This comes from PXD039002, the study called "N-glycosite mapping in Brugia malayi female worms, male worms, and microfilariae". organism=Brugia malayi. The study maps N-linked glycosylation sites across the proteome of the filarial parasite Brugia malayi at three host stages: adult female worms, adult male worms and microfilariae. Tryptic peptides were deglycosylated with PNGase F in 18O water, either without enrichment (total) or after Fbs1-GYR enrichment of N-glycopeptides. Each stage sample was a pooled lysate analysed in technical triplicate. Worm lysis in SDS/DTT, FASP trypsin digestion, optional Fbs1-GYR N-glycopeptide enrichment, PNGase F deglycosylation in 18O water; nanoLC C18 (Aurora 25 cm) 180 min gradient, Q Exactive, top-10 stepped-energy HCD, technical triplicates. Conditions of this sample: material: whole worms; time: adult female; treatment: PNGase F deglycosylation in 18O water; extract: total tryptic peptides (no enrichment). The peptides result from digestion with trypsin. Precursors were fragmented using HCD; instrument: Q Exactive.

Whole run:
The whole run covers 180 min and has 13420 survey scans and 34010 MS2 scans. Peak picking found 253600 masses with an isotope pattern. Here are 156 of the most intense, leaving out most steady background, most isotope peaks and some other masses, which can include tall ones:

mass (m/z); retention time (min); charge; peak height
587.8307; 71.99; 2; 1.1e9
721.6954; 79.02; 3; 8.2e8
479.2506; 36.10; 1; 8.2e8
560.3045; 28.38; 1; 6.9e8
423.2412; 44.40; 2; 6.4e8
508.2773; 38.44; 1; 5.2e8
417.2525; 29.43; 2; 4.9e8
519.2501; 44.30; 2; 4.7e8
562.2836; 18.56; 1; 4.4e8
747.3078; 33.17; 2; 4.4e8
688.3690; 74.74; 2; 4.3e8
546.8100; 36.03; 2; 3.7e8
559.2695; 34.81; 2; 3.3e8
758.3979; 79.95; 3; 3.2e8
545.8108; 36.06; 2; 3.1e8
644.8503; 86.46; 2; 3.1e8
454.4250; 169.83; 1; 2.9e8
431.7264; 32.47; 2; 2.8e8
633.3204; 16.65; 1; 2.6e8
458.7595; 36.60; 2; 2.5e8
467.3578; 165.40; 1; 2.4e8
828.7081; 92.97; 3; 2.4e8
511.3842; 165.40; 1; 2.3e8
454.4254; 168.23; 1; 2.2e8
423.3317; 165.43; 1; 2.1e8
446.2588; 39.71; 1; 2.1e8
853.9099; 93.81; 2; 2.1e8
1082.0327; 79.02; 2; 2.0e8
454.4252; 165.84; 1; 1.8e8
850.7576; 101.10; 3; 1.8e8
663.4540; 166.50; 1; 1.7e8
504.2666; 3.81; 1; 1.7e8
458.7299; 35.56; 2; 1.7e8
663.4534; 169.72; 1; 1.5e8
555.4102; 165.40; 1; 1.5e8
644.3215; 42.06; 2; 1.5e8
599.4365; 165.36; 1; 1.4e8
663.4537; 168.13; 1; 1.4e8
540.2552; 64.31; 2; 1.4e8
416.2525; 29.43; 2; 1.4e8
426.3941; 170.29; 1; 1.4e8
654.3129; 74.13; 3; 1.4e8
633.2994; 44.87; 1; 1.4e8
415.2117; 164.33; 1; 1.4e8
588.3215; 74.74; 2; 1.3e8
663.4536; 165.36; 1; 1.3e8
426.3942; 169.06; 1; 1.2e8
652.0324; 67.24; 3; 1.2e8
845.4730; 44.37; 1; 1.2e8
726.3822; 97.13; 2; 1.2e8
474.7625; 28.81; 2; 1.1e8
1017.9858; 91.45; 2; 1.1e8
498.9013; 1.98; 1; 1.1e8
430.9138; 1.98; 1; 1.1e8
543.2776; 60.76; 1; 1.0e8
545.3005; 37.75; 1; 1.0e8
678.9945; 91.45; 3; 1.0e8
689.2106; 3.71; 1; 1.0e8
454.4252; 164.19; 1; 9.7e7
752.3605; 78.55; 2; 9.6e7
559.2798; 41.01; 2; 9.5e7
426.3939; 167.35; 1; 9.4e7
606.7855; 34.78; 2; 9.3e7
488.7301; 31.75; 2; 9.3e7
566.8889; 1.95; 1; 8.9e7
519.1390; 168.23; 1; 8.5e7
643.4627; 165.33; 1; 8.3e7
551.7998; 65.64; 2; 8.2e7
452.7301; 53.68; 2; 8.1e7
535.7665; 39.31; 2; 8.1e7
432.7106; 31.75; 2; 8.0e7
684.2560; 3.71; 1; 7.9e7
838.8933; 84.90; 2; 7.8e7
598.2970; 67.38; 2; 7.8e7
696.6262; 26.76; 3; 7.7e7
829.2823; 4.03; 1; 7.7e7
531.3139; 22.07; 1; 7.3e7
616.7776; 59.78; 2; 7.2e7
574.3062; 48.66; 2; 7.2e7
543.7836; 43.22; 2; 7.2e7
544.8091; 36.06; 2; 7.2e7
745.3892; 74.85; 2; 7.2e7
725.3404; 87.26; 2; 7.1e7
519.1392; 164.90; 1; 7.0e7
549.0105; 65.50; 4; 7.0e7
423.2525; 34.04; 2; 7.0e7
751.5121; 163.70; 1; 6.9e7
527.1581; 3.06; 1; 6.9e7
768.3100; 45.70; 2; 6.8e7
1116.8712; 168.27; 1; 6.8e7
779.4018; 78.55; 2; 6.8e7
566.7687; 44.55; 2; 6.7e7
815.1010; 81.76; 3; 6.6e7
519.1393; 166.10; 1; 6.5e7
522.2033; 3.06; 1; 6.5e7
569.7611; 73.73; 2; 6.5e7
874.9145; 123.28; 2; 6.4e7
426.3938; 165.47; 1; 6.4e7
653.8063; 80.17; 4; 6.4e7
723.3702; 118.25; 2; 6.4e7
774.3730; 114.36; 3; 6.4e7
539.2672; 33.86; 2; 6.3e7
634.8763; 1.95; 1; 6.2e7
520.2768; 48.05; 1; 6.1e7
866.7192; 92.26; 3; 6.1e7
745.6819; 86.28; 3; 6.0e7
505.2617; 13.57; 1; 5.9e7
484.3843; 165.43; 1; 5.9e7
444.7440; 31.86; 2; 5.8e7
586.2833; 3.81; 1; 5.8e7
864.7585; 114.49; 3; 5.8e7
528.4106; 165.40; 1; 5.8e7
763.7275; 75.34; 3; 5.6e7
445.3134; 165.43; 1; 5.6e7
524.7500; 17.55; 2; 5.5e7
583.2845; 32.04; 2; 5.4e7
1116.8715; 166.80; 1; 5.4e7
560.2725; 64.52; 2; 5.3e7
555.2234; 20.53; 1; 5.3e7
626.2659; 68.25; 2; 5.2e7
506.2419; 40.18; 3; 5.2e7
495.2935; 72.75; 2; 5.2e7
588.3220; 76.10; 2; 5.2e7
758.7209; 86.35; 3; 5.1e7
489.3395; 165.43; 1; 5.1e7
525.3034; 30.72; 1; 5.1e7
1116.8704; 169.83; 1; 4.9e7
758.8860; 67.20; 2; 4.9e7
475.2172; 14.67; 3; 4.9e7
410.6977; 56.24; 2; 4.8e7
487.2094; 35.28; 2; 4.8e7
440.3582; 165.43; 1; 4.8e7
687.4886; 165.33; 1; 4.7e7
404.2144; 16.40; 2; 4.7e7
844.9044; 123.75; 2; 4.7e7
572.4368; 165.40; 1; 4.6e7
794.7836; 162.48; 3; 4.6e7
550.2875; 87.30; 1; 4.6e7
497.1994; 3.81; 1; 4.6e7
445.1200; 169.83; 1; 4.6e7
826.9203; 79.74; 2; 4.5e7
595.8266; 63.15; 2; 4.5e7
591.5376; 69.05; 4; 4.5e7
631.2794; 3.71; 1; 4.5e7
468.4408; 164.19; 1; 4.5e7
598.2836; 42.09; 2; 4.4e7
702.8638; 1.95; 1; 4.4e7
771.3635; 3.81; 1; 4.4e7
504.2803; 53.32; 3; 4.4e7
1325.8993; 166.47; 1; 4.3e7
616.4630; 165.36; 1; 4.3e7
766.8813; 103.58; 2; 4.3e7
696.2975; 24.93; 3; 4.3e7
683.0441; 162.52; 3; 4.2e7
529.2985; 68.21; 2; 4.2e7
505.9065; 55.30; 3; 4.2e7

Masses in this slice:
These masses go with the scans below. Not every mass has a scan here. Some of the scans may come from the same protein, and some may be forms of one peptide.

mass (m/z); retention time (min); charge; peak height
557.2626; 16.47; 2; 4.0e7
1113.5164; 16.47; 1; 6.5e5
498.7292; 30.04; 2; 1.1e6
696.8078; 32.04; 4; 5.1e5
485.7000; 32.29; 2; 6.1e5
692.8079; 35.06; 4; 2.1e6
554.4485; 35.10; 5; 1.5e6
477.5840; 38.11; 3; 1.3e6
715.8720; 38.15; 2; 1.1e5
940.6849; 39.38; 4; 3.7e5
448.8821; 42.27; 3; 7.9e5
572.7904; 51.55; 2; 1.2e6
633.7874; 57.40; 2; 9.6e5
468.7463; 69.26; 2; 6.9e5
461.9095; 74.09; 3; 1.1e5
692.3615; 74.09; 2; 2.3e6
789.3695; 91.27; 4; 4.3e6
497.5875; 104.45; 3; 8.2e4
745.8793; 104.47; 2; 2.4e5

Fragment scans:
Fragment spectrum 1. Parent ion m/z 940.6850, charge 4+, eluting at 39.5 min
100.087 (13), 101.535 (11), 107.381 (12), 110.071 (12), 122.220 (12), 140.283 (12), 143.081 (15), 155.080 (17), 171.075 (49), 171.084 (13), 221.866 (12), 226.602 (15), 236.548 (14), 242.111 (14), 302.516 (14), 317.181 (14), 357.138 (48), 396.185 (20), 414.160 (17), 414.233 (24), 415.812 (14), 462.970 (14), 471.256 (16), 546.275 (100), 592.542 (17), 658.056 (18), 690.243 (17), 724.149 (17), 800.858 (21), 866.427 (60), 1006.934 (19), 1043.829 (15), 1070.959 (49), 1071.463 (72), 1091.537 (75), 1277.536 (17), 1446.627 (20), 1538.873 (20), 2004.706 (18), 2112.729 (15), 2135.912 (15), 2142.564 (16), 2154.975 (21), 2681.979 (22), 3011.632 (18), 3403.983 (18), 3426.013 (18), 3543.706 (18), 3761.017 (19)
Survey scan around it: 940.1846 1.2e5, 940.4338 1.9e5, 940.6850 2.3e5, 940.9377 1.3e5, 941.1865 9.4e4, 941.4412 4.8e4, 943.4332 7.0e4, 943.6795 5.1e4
Rank 1: no peptide assigned

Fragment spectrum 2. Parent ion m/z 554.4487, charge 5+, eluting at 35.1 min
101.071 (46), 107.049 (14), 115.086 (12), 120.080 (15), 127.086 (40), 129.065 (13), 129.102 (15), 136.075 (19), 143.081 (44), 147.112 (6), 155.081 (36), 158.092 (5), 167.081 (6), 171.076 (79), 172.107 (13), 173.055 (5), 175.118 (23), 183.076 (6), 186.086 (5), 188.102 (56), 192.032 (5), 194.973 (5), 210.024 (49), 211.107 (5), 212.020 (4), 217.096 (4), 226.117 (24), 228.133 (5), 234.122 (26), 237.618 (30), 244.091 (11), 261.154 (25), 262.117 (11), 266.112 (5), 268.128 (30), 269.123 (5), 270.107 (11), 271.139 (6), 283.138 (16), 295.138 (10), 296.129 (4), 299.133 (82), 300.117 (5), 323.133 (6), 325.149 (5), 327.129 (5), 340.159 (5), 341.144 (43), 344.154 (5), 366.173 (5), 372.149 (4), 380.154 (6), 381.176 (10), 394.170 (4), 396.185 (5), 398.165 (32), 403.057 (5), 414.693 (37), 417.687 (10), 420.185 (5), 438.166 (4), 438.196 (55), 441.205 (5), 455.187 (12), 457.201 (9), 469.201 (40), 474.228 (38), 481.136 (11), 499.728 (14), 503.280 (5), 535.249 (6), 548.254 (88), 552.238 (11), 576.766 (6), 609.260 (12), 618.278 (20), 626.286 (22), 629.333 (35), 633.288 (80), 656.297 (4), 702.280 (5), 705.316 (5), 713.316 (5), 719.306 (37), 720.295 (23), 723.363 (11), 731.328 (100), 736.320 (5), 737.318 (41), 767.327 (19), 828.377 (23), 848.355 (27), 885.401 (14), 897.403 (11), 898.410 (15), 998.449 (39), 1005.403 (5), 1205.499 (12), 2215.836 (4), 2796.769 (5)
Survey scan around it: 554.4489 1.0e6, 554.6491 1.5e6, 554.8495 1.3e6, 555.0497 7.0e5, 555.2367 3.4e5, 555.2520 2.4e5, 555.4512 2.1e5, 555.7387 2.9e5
Rank 1: GPQGPDGQPGADGAP(+15.99)GQP(+15.99)GPP(+15.99)GPP(+15.99)GSP(+15.99)GER
Match confidence: tentative, 60%
Lower-ranked matches: GPQGPDGQP(+15.99)GADGAPGQP(+15.99)GPP(+15.99)GPP(+15.99)GSP(+15.99)GER (speculative, 10%); none of these (speculative, 30%)
These differ only in where the modification sits.
Marked peaks for the leading candidate: y1 at 175.12, y4 at 474.23, y4^2 at 237.62, y6 at 618.28, y7 at 731.33, y8 at 828.38, y8^2 at 414.69, y9 at 885.40, y10 at 998.45, y10^2 at 499.73, y11^2 at 548.25, y12^2 at 576.77, y13^2 at 633.29, b2 at 155.08, b3 at 283.14, b4 at 340.16, b6 at 552.24, b7 at 609.26, b8 at 737.32, y1-17 at 158.09, y3-17 at 344.15, y4-17 at 457.20, y7-18 at 713.32, b3-17 at 266.11, b4-17 at 323.13, b5-17 at 420.19, b8-18 at 719.31, b8-17 at 720.30, a2 at 127.09, int GA at 129.07, int P(+15.99)G-28 at 143.08, int P(+15.99)G at 171.08, int DG at 173.06, int QG at 186.09, int PP(+15.99) at 211.11, int PQ at 226.12, int GAD at 244.09, int P(+15.99)GP at 268.13, int GPD at 270.11, int P(+15.99)GQ at 299.13, int P(+15.99)GE at 300.12, int GPP(+15.99)G at 325.15, int GPDG at 327.13, int PGAD at 341.14, int P(+15.99)GPP(+15.99) at 381.18, int QP(+15.99)GP at 396.19, int QGPD at 398.17, int P(+15.99)GPP(+15.99)G at 438.20, int P(+15.99)GQP(+15.99)G at 469.20, int P(+15.99)GPP(+15.99)GP at 535.25, immonium Q at 101.07

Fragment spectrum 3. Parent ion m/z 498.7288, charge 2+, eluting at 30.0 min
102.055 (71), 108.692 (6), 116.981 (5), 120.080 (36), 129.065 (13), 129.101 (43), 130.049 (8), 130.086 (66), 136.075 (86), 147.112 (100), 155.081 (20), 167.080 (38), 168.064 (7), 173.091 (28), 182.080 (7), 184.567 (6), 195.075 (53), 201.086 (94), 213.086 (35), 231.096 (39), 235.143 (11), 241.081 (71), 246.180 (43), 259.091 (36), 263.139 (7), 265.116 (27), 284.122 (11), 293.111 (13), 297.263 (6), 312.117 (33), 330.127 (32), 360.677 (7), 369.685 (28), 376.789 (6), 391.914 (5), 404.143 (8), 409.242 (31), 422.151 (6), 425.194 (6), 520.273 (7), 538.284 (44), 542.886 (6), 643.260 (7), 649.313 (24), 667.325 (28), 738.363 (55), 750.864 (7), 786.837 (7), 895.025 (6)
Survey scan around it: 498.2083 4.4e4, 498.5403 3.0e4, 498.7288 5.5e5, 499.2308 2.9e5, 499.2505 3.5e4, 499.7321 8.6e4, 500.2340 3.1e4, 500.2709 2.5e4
Rank 1: EEAEEYVK
Match confidence: firm, 99%
Marked peaks: y1 at 147.11, y2 at 246.18, y3 at 409.24, y4 at 538.28, y5 at 667.33, y6 at 738.36, y6^2 at 369.69, b2 at 259.09, b3 at 330.13, y1-18 at 129.10, y1-17 at 130.09, y4-18 at 520.27, y5-18 at 649.31, y6-18^2 at 360.68, b2-18 at 241.08, b3-18 at 312.12, a1 at 102.06, a2 at 231.10, int EA-28 at 173.09, int EA at 201.09, int YV-28 at 235.14, int YV at 263.14, int EY-28 at 265.12, int EY at 293.11, int EEY-18 at 404.14, int EEY at 422.15, immonium Y at 136.08

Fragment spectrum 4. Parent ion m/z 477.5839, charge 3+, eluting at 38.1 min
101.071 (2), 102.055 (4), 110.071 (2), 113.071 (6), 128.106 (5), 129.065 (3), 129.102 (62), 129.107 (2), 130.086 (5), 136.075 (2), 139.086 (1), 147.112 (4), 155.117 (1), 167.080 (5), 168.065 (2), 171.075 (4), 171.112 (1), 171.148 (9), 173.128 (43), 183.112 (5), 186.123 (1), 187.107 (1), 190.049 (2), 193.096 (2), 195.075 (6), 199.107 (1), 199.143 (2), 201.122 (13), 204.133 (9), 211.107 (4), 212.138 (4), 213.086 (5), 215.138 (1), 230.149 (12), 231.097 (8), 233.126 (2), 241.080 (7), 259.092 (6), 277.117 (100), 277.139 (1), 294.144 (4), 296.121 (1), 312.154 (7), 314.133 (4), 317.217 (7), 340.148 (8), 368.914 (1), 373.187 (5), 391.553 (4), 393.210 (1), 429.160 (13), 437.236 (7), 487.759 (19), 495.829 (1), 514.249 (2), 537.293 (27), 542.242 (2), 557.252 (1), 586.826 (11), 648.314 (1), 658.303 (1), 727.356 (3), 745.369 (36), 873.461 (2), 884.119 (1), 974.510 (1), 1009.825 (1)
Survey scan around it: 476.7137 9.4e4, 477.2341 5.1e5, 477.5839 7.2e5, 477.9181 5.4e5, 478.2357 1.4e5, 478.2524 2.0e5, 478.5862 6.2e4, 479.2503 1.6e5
Rank 1: EEVVTKPTDDIGK
Match confidence: firm, 99%
Marked peaks: y1 at 147.11, y2 at 204.13, y3 at 317.22, y6 at 648.31, y7 at 745.37, y7^2 at 373.19, y8 at 873.46, y8^2 at 437.24, y9 at 974.51, y9^2 at 487.76, y10^2 at 537.29, y11^2 at 586.83, y11^3 at 391.55, b2 at 259.09, y1-18 at 129.10, y1-17 at 130.09, y2-18 at 186.12, y2-17 at 187.11, y7-18 at 727.36, b2-18 at 241.08, b3-18 at 340.15, a1 at 102.06, a2 at 231.10, int PTD-18 at 296.12, int PTD at 314.13, int PTDD at 429.16, int PTDDI at 542.24

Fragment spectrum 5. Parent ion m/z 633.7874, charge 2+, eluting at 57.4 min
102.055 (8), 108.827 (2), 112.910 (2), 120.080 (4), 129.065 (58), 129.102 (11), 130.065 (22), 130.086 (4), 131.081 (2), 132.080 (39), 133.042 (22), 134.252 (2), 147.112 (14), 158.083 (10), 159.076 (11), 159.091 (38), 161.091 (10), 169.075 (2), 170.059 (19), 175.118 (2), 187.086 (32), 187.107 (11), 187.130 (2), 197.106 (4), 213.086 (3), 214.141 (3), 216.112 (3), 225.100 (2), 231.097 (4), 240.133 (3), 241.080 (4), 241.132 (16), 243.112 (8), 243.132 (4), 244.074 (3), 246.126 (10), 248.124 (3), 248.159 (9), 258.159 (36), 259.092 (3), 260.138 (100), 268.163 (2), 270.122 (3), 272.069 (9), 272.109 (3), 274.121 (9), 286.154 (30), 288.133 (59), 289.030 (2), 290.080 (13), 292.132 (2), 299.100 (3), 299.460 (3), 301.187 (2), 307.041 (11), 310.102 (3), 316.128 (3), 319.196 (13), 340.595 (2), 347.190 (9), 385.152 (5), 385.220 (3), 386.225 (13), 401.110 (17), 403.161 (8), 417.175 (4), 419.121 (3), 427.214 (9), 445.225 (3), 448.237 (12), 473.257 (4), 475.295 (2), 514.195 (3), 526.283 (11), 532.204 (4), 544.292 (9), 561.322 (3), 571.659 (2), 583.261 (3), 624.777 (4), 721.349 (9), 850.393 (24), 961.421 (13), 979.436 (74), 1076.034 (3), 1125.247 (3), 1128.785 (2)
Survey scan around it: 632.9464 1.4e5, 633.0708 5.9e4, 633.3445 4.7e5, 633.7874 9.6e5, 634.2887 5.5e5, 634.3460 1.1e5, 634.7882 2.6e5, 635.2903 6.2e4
Rank 1: TWEEC(+57.02)LEATK
Match confidence: firm, 99%
Marked peaks: y1 at 147.11, y2 at 248.16, y3 at 319.20, y4 at 448.24, y5 at 561.32, y6 at 721.35, y7 at 850.39, y8 at 979.44, y9^2 at 583.26, b2 at 288.13, b3 at 417.18, y1-18 at 129.10, y1-17 at 130.09, y3-18 at 301.19, y5-17 at 544.29, y8-18 at 961.42, b2-18 at 270.12, a2 at 260.14, prec-18^2 at 624.78, int EE-28 at 231.10, int EE-18 at 241.08, int LE at 243.13, int C(+57.02)L-28 at 246.13, int EE at 259.09, int EC(+57.02)-18 at 272.07, int C(+57.02)L at 274.12, int EC(+57.02) at 290.08, int WE at 316.13, int EC(+57.02)L-18 at 385.15, int EEC(+57.02)-18 at 401.11, int EC(+57.02)L at 403.16, int EEC(+57.02) at 419.12, int EEC(+57.02)L at 532.20, immonium E at 102.06, immonium C(cam) at 133.04, immonium W at 159.09

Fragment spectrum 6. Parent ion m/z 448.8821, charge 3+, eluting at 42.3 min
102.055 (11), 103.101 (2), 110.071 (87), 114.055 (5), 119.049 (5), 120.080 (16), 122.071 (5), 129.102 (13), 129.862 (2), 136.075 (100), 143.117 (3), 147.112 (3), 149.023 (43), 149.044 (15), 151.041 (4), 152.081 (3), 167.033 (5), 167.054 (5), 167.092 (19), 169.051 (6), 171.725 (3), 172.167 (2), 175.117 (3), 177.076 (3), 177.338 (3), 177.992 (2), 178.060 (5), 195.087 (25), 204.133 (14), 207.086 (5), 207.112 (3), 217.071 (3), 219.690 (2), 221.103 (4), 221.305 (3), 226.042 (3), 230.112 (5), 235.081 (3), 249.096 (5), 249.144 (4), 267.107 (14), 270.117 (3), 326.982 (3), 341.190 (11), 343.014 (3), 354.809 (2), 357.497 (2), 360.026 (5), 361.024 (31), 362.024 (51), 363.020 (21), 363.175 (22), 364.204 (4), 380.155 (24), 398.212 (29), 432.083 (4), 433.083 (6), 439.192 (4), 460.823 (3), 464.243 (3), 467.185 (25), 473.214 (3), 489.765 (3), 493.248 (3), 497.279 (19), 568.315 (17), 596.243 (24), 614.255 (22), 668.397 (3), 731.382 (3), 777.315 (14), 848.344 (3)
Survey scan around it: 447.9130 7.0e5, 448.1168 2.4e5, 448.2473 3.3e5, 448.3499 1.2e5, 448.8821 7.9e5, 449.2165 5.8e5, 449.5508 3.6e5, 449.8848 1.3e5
Rank 1: (+42.01)-AEHSFYAVGHGK
Match confidence: firm, 99%
Marked peaks: y1 at 147.11, y2 at 204.13, y3 at 341.19, y4 at 398.21, y5 at 497.28, y5^2 at 249.14, y6 at 568.32, y7 at 731.38, b1 at 114.06, b3 at 380.16, b4 at 467.19, b5 at 614.26, b6 at 777.32, b7 at 848.34, y1-18 at 129.10, b5-18 at 596.24, a4 at 439.19, int GH-28 at 167.09, int GH at 195.09, int EH-18 at 249.10, int EH at 267.11, immonium E at 102.06, immonium H at 110.07, immonium F at 120.08, immonium Y at 136.08

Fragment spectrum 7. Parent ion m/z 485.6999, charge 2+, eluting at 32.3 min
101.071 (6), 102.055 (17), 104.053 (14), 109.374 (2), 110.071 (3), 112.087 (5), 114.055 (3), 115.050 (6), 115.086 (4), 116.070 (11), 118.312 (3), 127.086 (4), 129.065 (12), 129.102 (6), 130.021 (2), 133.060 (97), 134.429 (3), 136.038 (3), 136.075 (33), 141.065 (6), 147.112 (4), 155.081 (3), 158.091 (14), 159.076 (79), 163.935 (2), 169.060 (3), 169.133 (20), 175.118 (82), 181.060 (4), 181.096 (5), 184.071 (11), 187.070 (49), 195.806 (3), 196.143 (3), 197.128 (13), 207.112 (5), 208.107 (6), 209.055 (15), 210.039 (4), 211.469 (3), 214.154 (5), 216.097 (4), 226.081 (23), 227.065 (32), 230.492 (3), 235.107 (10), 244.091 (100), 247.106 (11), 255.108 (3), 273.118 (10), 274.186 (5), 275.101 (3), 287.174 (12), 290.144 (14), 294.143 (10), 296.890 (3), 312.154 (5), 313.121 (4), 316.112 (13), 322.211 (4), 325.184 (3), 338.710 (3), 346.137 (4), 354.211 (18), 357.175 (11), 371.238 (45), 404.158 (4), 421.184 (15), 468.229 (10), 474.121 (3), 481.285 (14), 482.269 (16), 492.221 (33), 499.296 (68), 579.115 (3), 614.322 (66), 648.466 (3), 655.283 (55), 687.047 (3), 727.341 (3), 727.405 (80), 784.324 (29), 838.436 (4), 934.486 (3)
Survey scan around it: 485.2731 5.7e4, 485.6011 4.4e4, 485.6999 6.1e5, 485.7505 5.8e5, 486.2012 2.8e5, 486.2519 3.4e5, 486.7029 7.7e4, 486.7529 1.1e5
Rank 1: DAEYAMDR
Match confidence: firm, 99%
Marked peaks: y1 at 175.12, y2 at 290.14, y3 at 421.18, y4 at 492.22, y5 at 655.28, y6 at 784.32, b2 at 187.07, b3 at 316.11, y1-17 at 158.09, y2-17 at 273.12, y3-17 at 404.16, b2-18 at 169.06, a2 at 159.08, immonium E at 102.06, immonium M at 104.05, immonium R-17 at 112.09, immonium Y at 136.08
Another precursor seems to contribute: DQLDQPVR, charge 2, m/z 485.75; its peaks: b2 at 244.09, y2 at 274.19, b3 at 357.18, y3 at 371.24, y4 at 499.30, y5 at 614.32, y6 at 727.41

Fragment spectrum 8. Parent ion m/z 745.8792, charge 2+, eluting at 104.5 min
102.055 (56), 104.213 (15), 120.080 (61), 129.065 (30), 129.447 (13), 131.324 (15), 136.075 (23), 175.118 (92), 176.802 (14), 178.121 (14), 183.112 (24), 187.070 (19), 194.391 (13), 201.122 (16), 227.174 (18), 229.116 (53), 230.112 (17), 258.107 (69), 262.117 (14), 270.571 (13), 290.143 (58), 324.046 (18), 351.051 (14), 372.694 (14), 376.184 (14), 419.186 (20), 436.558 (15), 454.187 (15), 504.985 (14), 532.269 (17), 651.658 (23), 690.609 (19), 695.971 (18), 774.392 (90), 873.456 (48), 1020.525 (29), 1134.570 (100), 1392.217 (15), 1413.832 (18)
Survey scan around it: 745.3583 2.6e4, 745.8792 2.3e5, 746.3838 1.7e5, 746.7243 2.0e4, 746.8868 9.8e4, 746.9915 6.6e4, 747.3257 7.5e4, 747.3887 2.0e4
Rank 1: AGEVNFVELLEDR
Match confidence: firm, 99%
Marked peaks: y1 at 175.12, y2 at 290.14, y3 at 419.19, y4 at 532.27, y6 at 774.39, y7 at 873.46, y8 at 1020.53, y9 at 1134.57, b2 at 129.07, b3 at 258.11, b5-17 at 454.19, a3 at 230.11, int GE at 187.07, int EV-28 at 201.12, int LL at 227.17, int EV at 229.12, int NF at 262.12, int FVE at 376.18, immonium E at 102.06, immonium F at 120.08

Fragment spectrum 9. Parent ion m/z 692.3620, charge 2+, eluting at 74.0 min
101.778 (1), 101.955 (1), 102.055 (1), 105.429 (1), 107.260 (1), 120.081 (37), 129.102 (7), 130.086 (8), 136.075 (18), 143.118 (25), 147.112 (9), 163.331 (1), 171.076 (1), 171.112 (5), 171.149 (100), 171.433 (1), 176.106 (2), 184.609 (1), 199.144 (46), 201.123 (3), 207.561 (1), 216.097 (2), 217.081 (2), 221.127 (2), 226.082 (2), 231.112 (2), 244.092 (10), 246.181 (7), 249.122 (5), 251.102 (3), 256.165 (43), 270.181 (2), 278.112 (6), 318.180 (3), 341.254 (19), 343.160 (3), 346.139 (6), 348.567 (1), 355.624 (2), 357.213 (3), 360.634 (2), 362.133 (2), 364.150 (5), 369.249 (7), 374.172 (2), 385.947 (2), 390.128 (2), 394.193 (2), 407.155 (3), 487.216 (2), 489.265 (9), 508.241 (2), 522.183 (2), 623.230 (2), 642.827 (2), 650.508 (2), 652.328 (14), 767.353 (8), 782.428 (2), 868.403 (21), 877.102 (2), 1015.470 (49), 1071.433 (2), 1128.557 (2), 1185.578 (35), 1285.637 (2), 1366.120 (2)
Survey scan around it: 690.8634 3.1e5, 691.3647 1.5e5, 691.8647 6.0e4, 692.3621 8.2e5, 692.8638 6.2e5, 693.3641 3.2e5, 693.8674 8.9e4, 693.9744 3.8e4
Rank 1: VVGIFTDYNEVK
Match confidence: firm, 99%
Marked peaks: y1 at 147.11, y2 at 246.18, y4 at 489.27, y5 at 652.33, y6 at 767.35, y7 at 868.40, y8 at 1015.47, y8^2 at 508.24, y9 at 1128.56, y10 at 1185.58, y11^2 at 642.83, b2 at 199.14, b3 at 256.17, b4 at 369.25, y1-18 at 129.10, y1-17 at 130.09, y3-18 at 357.21, a2 at 171.15, a4 at 341.25, int GI-28 at 143.12, int GI at 171.11, int NE-28 at 216.10, int TD at 217.08, int FT-28 at 221.13, int NE-18 at 226.08, int FT-18 at 231.11, int NE at 244.09, int FT at 249.12, int VGI at 270.18, int YN at 278.11, int GIF at 318.18, int NEV at 343.16, int FTD-18 at 346.14, int FTD at 364.15, int YNE at 407.16, int DYNE at 522.18, immonium E at 102.06, immonium F at 120.08, immonium Y at 136.08

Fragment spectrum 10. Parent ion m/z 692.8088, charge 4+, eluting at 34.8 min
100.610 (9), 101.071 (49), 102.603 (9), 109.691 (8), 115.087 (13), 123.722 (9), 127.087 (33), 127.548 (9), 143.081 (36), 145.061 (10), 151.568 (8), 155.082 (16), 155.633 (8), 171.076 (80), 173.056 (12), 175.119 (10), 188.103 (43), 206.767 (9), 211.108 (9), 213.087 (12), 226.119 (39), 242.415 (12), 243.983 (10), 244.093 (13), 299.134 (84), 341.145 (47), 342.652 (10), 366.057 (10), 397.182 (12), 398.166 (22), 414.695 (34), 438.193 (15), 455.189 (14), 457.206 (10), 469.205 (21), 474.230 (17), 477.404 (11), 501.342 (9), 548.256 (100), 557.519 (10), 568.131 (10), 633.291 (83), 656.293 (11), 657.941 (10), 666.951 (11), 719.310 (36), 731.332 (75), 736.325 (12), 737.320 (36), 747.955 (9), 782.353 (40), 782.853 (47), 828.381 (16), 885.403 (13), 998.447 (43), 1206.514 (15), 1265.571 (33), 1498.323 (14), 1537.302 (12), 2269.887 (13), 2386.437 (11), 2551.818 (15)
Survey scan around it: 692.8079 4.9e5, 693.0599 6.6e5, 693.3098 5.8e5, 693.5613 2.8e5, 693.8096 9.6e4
Rank 1: GPQGPDGQPGADGAP(+15.99)GQP(+15.99)GPP(+15.99)GPP(+15.99)GSP(+15.99)GER
Match confidence: speculative, 35%
Lower-ranked matches: none of these (fair, 65%)
Marked peaks: y1 at 175.12, y4 at 474.23, y7 at 731.33, y8 at 828.38, y8^2 at 414.70, y9 at 885.40, y10 at 998.45, y11^2 at 548.26, y13 at 1265.57, y13^2 at 633.29, y16^2 at 782.35, b2 at 155.08, b8 at 737.32, y4-17 at 457.21, y26-17^2 at 1206.51, b8-18 at 719.31, a2 at 127.09, int P(+15.99)G-28 at 143.08, int GS at 145.06, int P(+15.99)G at 171.08, int DG at 173.06, int PP(+15.99) at 211.11, int PD at 213.09, int PQ at 226.12, int GAD at 244.09, int P(+15.99)GQ at 299.13, int PGAD at 341.15, int QGPD at 398.17, int P(+15.99)GQP(+15.99)G at 469.21, immonium Q at 101.07, y16^2 13C at 782.85

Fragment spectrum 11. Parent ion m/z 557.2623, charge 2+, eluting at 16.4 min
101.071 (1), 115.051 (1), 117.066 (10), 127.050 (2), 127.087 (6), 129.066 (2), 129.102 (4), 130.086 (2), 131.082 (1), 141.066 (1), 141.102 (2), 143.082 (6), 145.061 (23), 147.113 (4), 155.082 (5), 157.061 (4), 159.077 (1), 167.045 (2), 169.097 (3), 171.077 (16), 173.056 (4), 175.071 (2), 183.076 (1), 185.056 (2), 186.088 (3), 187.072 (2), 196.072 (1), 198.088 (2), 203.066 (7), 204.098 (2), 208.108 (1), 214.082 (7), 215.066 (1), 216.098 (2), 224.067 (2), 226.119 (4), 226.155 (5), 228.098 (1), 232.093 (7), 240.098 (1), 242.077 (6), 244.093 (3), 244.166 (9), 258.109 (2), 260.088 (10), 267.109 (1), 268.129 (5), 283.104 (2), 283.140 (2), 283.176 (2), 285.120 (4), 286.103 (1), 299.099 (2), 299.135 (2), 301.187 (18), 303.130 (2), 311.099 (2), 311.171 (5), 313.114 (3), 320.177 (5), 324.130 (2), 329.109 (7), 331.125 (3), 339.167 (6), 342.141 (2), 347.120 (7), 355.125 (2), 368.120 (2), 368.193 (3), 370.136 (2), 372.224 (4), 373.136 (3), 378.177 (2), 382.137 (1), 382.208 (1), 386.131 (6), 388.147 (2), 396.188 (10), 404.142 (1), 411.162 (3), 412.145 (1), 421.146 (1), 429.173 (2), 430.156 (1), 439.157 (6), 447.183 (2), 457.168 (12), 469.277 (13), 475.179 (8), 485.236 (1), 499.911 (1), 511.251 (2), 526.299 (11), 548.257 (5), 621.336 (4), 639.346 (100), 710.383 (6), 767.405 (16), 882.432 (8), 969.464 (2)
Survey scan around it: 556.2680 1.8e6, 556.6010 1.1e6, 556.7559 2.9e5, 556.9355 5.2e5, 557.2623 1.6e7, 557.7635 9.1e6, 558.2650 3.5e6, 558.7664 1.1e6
Rank 1: SGSDGAP(+15.99)GPAGPK
Match confidence: good, 90%
Marked peaks: y1 at 147.11, y2 at 244.17, y3 at 301.19, y4 at 372.22, y5 at 469.28, y6 at 526.30, y7 at 639.35, y7^2 at 320.18, y8 at 710.38, y9 at 767.41, y10 at 882.43, y11 at 969.46, y11^2 at 485.24, b2 at 145.06, b3 at 232.09, b4 at 347.12, b5 at 404.14, b6 at 475.18, y1-18 at 129.10, y1-17 at 130.09, y2-18 at 226.16, y3-18 at 283.18, b2-18 at 127.05, b3-18 at 214.08, b4-18 at 329.11, b5-18 at 386.13, b6-18 at 457.17, a2 at 117.07, a3 at 204.10, a6 at 447.18, prec-18^2 at 548.26, int GA-28 at 101.07, int GP-28 at 127.09, int GA at 129.07, int PA-28 at 141.10, int P(+15.99)G-28 at 143.08, int GP at 155.08, int PA at 169.10, int P(+15.99)G at 171.08, int DG at 173.06, int SD-28 at 175.07, int SD-18 at 185.06, int SD at 203.07, int GPA at 226.12, int GSD-18 at 242.08, int DGA at 244.09, int GSD at 260.09, int P(+15.99)GP at 268.13, int GPAG at 283.14, int GAP(+15.99)G at 299.14, int SDGA at 331.13, int AP(+15.99)GP at 339.17, int P(+15.99)GPAG at 396.19

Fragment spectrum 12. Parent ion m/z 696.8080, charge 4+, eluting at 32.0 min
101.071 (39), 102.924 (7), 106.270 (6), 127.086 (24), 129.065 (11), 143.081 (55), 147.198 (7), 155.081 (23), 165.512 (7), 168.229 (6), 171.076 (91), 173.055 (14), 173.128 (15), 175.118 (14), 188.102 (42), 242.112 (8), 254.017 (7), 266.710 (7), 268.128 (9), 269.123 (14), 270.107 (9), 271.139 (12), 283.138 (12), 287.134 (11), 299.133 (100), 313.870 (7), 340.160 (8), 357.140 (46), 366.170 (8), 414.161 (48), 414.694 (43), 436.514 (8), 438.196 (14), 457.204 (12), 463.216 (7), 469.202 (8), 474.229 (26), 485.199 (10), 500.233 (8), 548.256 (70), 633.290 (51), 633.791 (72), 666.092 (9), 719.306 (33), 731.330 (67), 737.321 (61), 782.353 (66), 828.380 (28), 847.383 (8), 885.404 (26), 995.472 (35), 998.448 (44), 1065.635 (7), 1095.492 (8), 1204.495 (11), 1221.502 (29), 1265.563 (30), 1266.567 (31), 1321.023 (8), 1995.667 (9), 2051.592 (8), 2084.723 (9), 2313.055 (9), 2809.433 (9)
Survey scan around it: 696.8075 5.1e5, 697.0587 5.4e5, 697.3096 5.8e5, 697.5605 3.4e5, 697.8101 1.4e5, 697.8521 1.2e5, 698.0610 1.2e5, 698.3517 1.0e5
Rank 1: GPQGPDGQP(+15.99)GADGAP(+15.99)GQP(+15.99)GPP(+15.99)GPP(+15.99)GSP(+15.99)GER
Match confidence: speculative, 35%
Lower-ranked matches: none of these (fair, 65%)
Marked peaks: y1 at 175.12, y4 at 474.23, y7 at 731.33, y7^2 at 366.17, y8 at 828.38, y8^2 at 414.69, y9 at 885.40, y10 at 998.45, y11 at 1095.49, y11^2 at 548.26, y13 at 1265.56, y13^2 at 633.29, y16^2 at 782.35, b2 at 155.08, b3 at 283.14, b4 at 340.16, b8 at 737.32, b14 at 1221.50, y2-17 at 287.13, y4-17 at 457.20, b8-18 at 719.31, b14-17 at 1204.50, a2 at 127.09, int GA at 129.07, int P(+15.99)G-28 at 143.08, int P(+15.99)G at 171.08, int DG at 173.06, int QP(+15.99) at 242.11, int P(+15.99)GP at 268.13, int GPD at 270.11, int GQP(+15.99) at 299.13, int P(+15.99)GAD at 357.14, int DGQP(+15.99) at 414.16, int P(+15.99)GPP(+15.99)G at 438.20, int P(+15.99)GQP(+15.99)G at 469.20, int P(+15.99)GADGA at 485.20, immonium Q at 101.07, y13^2 13C at 633.79, y13 13C at 1266.57

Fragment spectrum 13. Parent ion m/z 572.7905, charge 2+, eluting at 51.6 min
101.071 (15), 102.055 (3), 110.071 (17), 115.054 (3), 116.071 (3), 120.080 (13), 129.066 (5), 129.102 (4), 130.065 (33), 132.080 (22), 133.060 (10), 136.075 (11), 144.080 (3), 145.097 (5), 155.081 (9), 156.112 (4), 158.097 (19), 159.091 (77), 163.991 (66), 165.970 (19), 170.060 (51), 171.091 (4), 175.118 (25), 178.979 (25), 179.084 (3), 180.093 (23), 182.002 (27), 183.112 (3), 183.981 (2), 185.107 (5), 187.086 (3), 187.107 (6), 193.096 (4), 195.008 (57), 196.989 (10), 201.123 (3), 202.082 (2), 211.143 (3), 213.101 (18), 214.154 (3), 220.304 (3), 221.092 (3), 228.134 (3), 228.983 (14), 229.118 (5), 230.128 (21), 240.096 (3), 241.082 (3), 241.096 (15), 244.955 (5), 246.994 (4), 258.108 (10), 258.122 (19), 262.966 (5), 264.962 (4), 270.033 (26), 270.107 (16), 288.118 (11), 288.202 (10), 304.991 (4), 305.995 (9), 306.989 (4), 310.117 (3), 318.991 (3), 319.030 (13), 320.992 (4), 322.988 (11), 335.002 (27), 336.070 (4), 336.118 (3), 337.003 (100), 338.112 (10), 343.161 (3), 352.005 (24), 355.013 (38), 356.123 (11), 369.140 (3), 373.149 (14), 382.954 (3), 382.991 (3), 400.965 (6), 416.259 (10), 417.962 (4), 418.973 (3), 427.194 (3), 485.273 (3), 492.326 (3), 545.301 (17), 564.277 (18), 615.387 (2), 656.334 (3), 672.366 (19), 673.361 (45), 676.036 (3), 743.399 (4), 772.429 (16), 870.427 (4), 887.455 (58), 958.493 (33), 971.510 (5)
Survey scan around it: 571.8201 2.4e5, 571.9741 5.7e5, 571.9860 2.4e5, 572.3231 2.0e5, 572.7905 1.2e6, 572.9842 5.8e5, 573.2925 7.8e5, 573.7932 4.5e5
Rank 1: WADVQEQIR
Match confidence: firm, 99%
Marked peaks: y1 at 175.12, y2 at 288.20, y3 at 416.26, y4 at 545.30, y5 at 673.36, y6 at 772.43, y7 at 887.46, y8 at 958.49, b2 at 258.12, b3 at 373.15, y5-17 at 656.33, y7-17 at 870.43, a2 at 230.13, prec-17^2 at 564.28, int DVQ at 343.16, immonium Q at 101.07, immonium E at 102.06, immonium W at 159.09

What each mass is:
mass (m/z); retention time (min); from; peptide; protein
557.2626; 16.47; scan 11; SGSDGAP(+15.99)GPAGPK; Bm3555 (A0A0H5SHN0)
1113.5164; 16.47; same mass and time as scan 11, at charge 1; SGSDGAP(+15.99)GPAGPK; Bm3555 (A0A0H5SHN0)
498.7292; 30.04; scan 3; EEAEEYVK; ribonuclease H (A0A0H5RZT3)
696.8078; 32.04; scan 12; GPQGPDGQP(+15.99)GADGAP(+15.99)GQP(+15.99)GPP(+15.99)GPP(+15.99)GSP(+15.99)GER (only a guess); Bm3555 (A0A0H5SHN0), if the peptide is right
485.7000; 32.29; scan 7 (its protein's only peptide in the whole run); DAEYAMDR; bma-rsp-4 (rests on one peptide)
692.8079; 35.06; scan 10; GPQGPDGQPGADGAP(+15.99)GQP(+15.99)GPP(+15.99)GPP(+15.99)GSP(+15.99)GER (only a guess); Bm3555 (A0A0H5SHN0), if the peptide is right
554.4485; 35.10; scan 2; GPQGPDGQPGADGAP(+15.99)GQP(+15.99)GPP(+15.99)GPP(+15.99)GSP(+15.99)GER (uncertain); Bm3555 (A0A0H5SHN0), if the peptide is right
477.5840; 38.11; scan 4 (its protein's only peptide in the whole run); EEVVTKPTDDIGK; bma-rpl-17 (rests on one peptide)
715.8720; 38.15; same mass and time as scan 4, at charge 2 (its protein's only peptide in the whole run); EEVVTKPTDDIGK; bma-rpl-17 (rests on one peptide)
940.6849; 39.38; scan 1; no label; -
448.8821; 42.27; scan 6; (+42.01)-AEHSFYAVGHGK; ribonuclease H (A0A0H5RZT3)
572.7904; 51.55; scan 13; WADVQEQIR; ribonuclease H (A0A0H5RZT3)
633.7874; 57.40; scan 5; TWEEC(+57.02)LEATK; ribonuclease H (A0A0H5RZT3)
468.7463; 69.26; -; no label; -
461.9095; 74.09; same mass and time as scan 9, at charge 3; VVGIFTDYNEVK; ribonuclease H (A0A0H5RZT3)
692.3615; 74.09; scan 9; VVGIFTDYNEVK; ribonuclease H (A0A0H5RZT3)
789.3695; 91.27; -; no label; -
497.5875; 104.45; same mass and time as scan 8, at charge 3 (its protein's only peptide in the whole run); AGEVNFVELLEDR; Bma-sup-46 (rests on one peptide)
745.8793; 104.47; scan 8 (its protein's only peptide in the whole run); AGEVNFVELLEDR; Bma-sup-46 (rests on one peptide)

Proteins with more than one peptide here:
- Scans 3, 5, 6, 9 and 13: 5 peptides of ribonuclease H (Bm4580, A0A0H5RZT3). These scans cover residues 2-13, 21-29, 43-50, 76-87 and 173-182 of its 234 residues.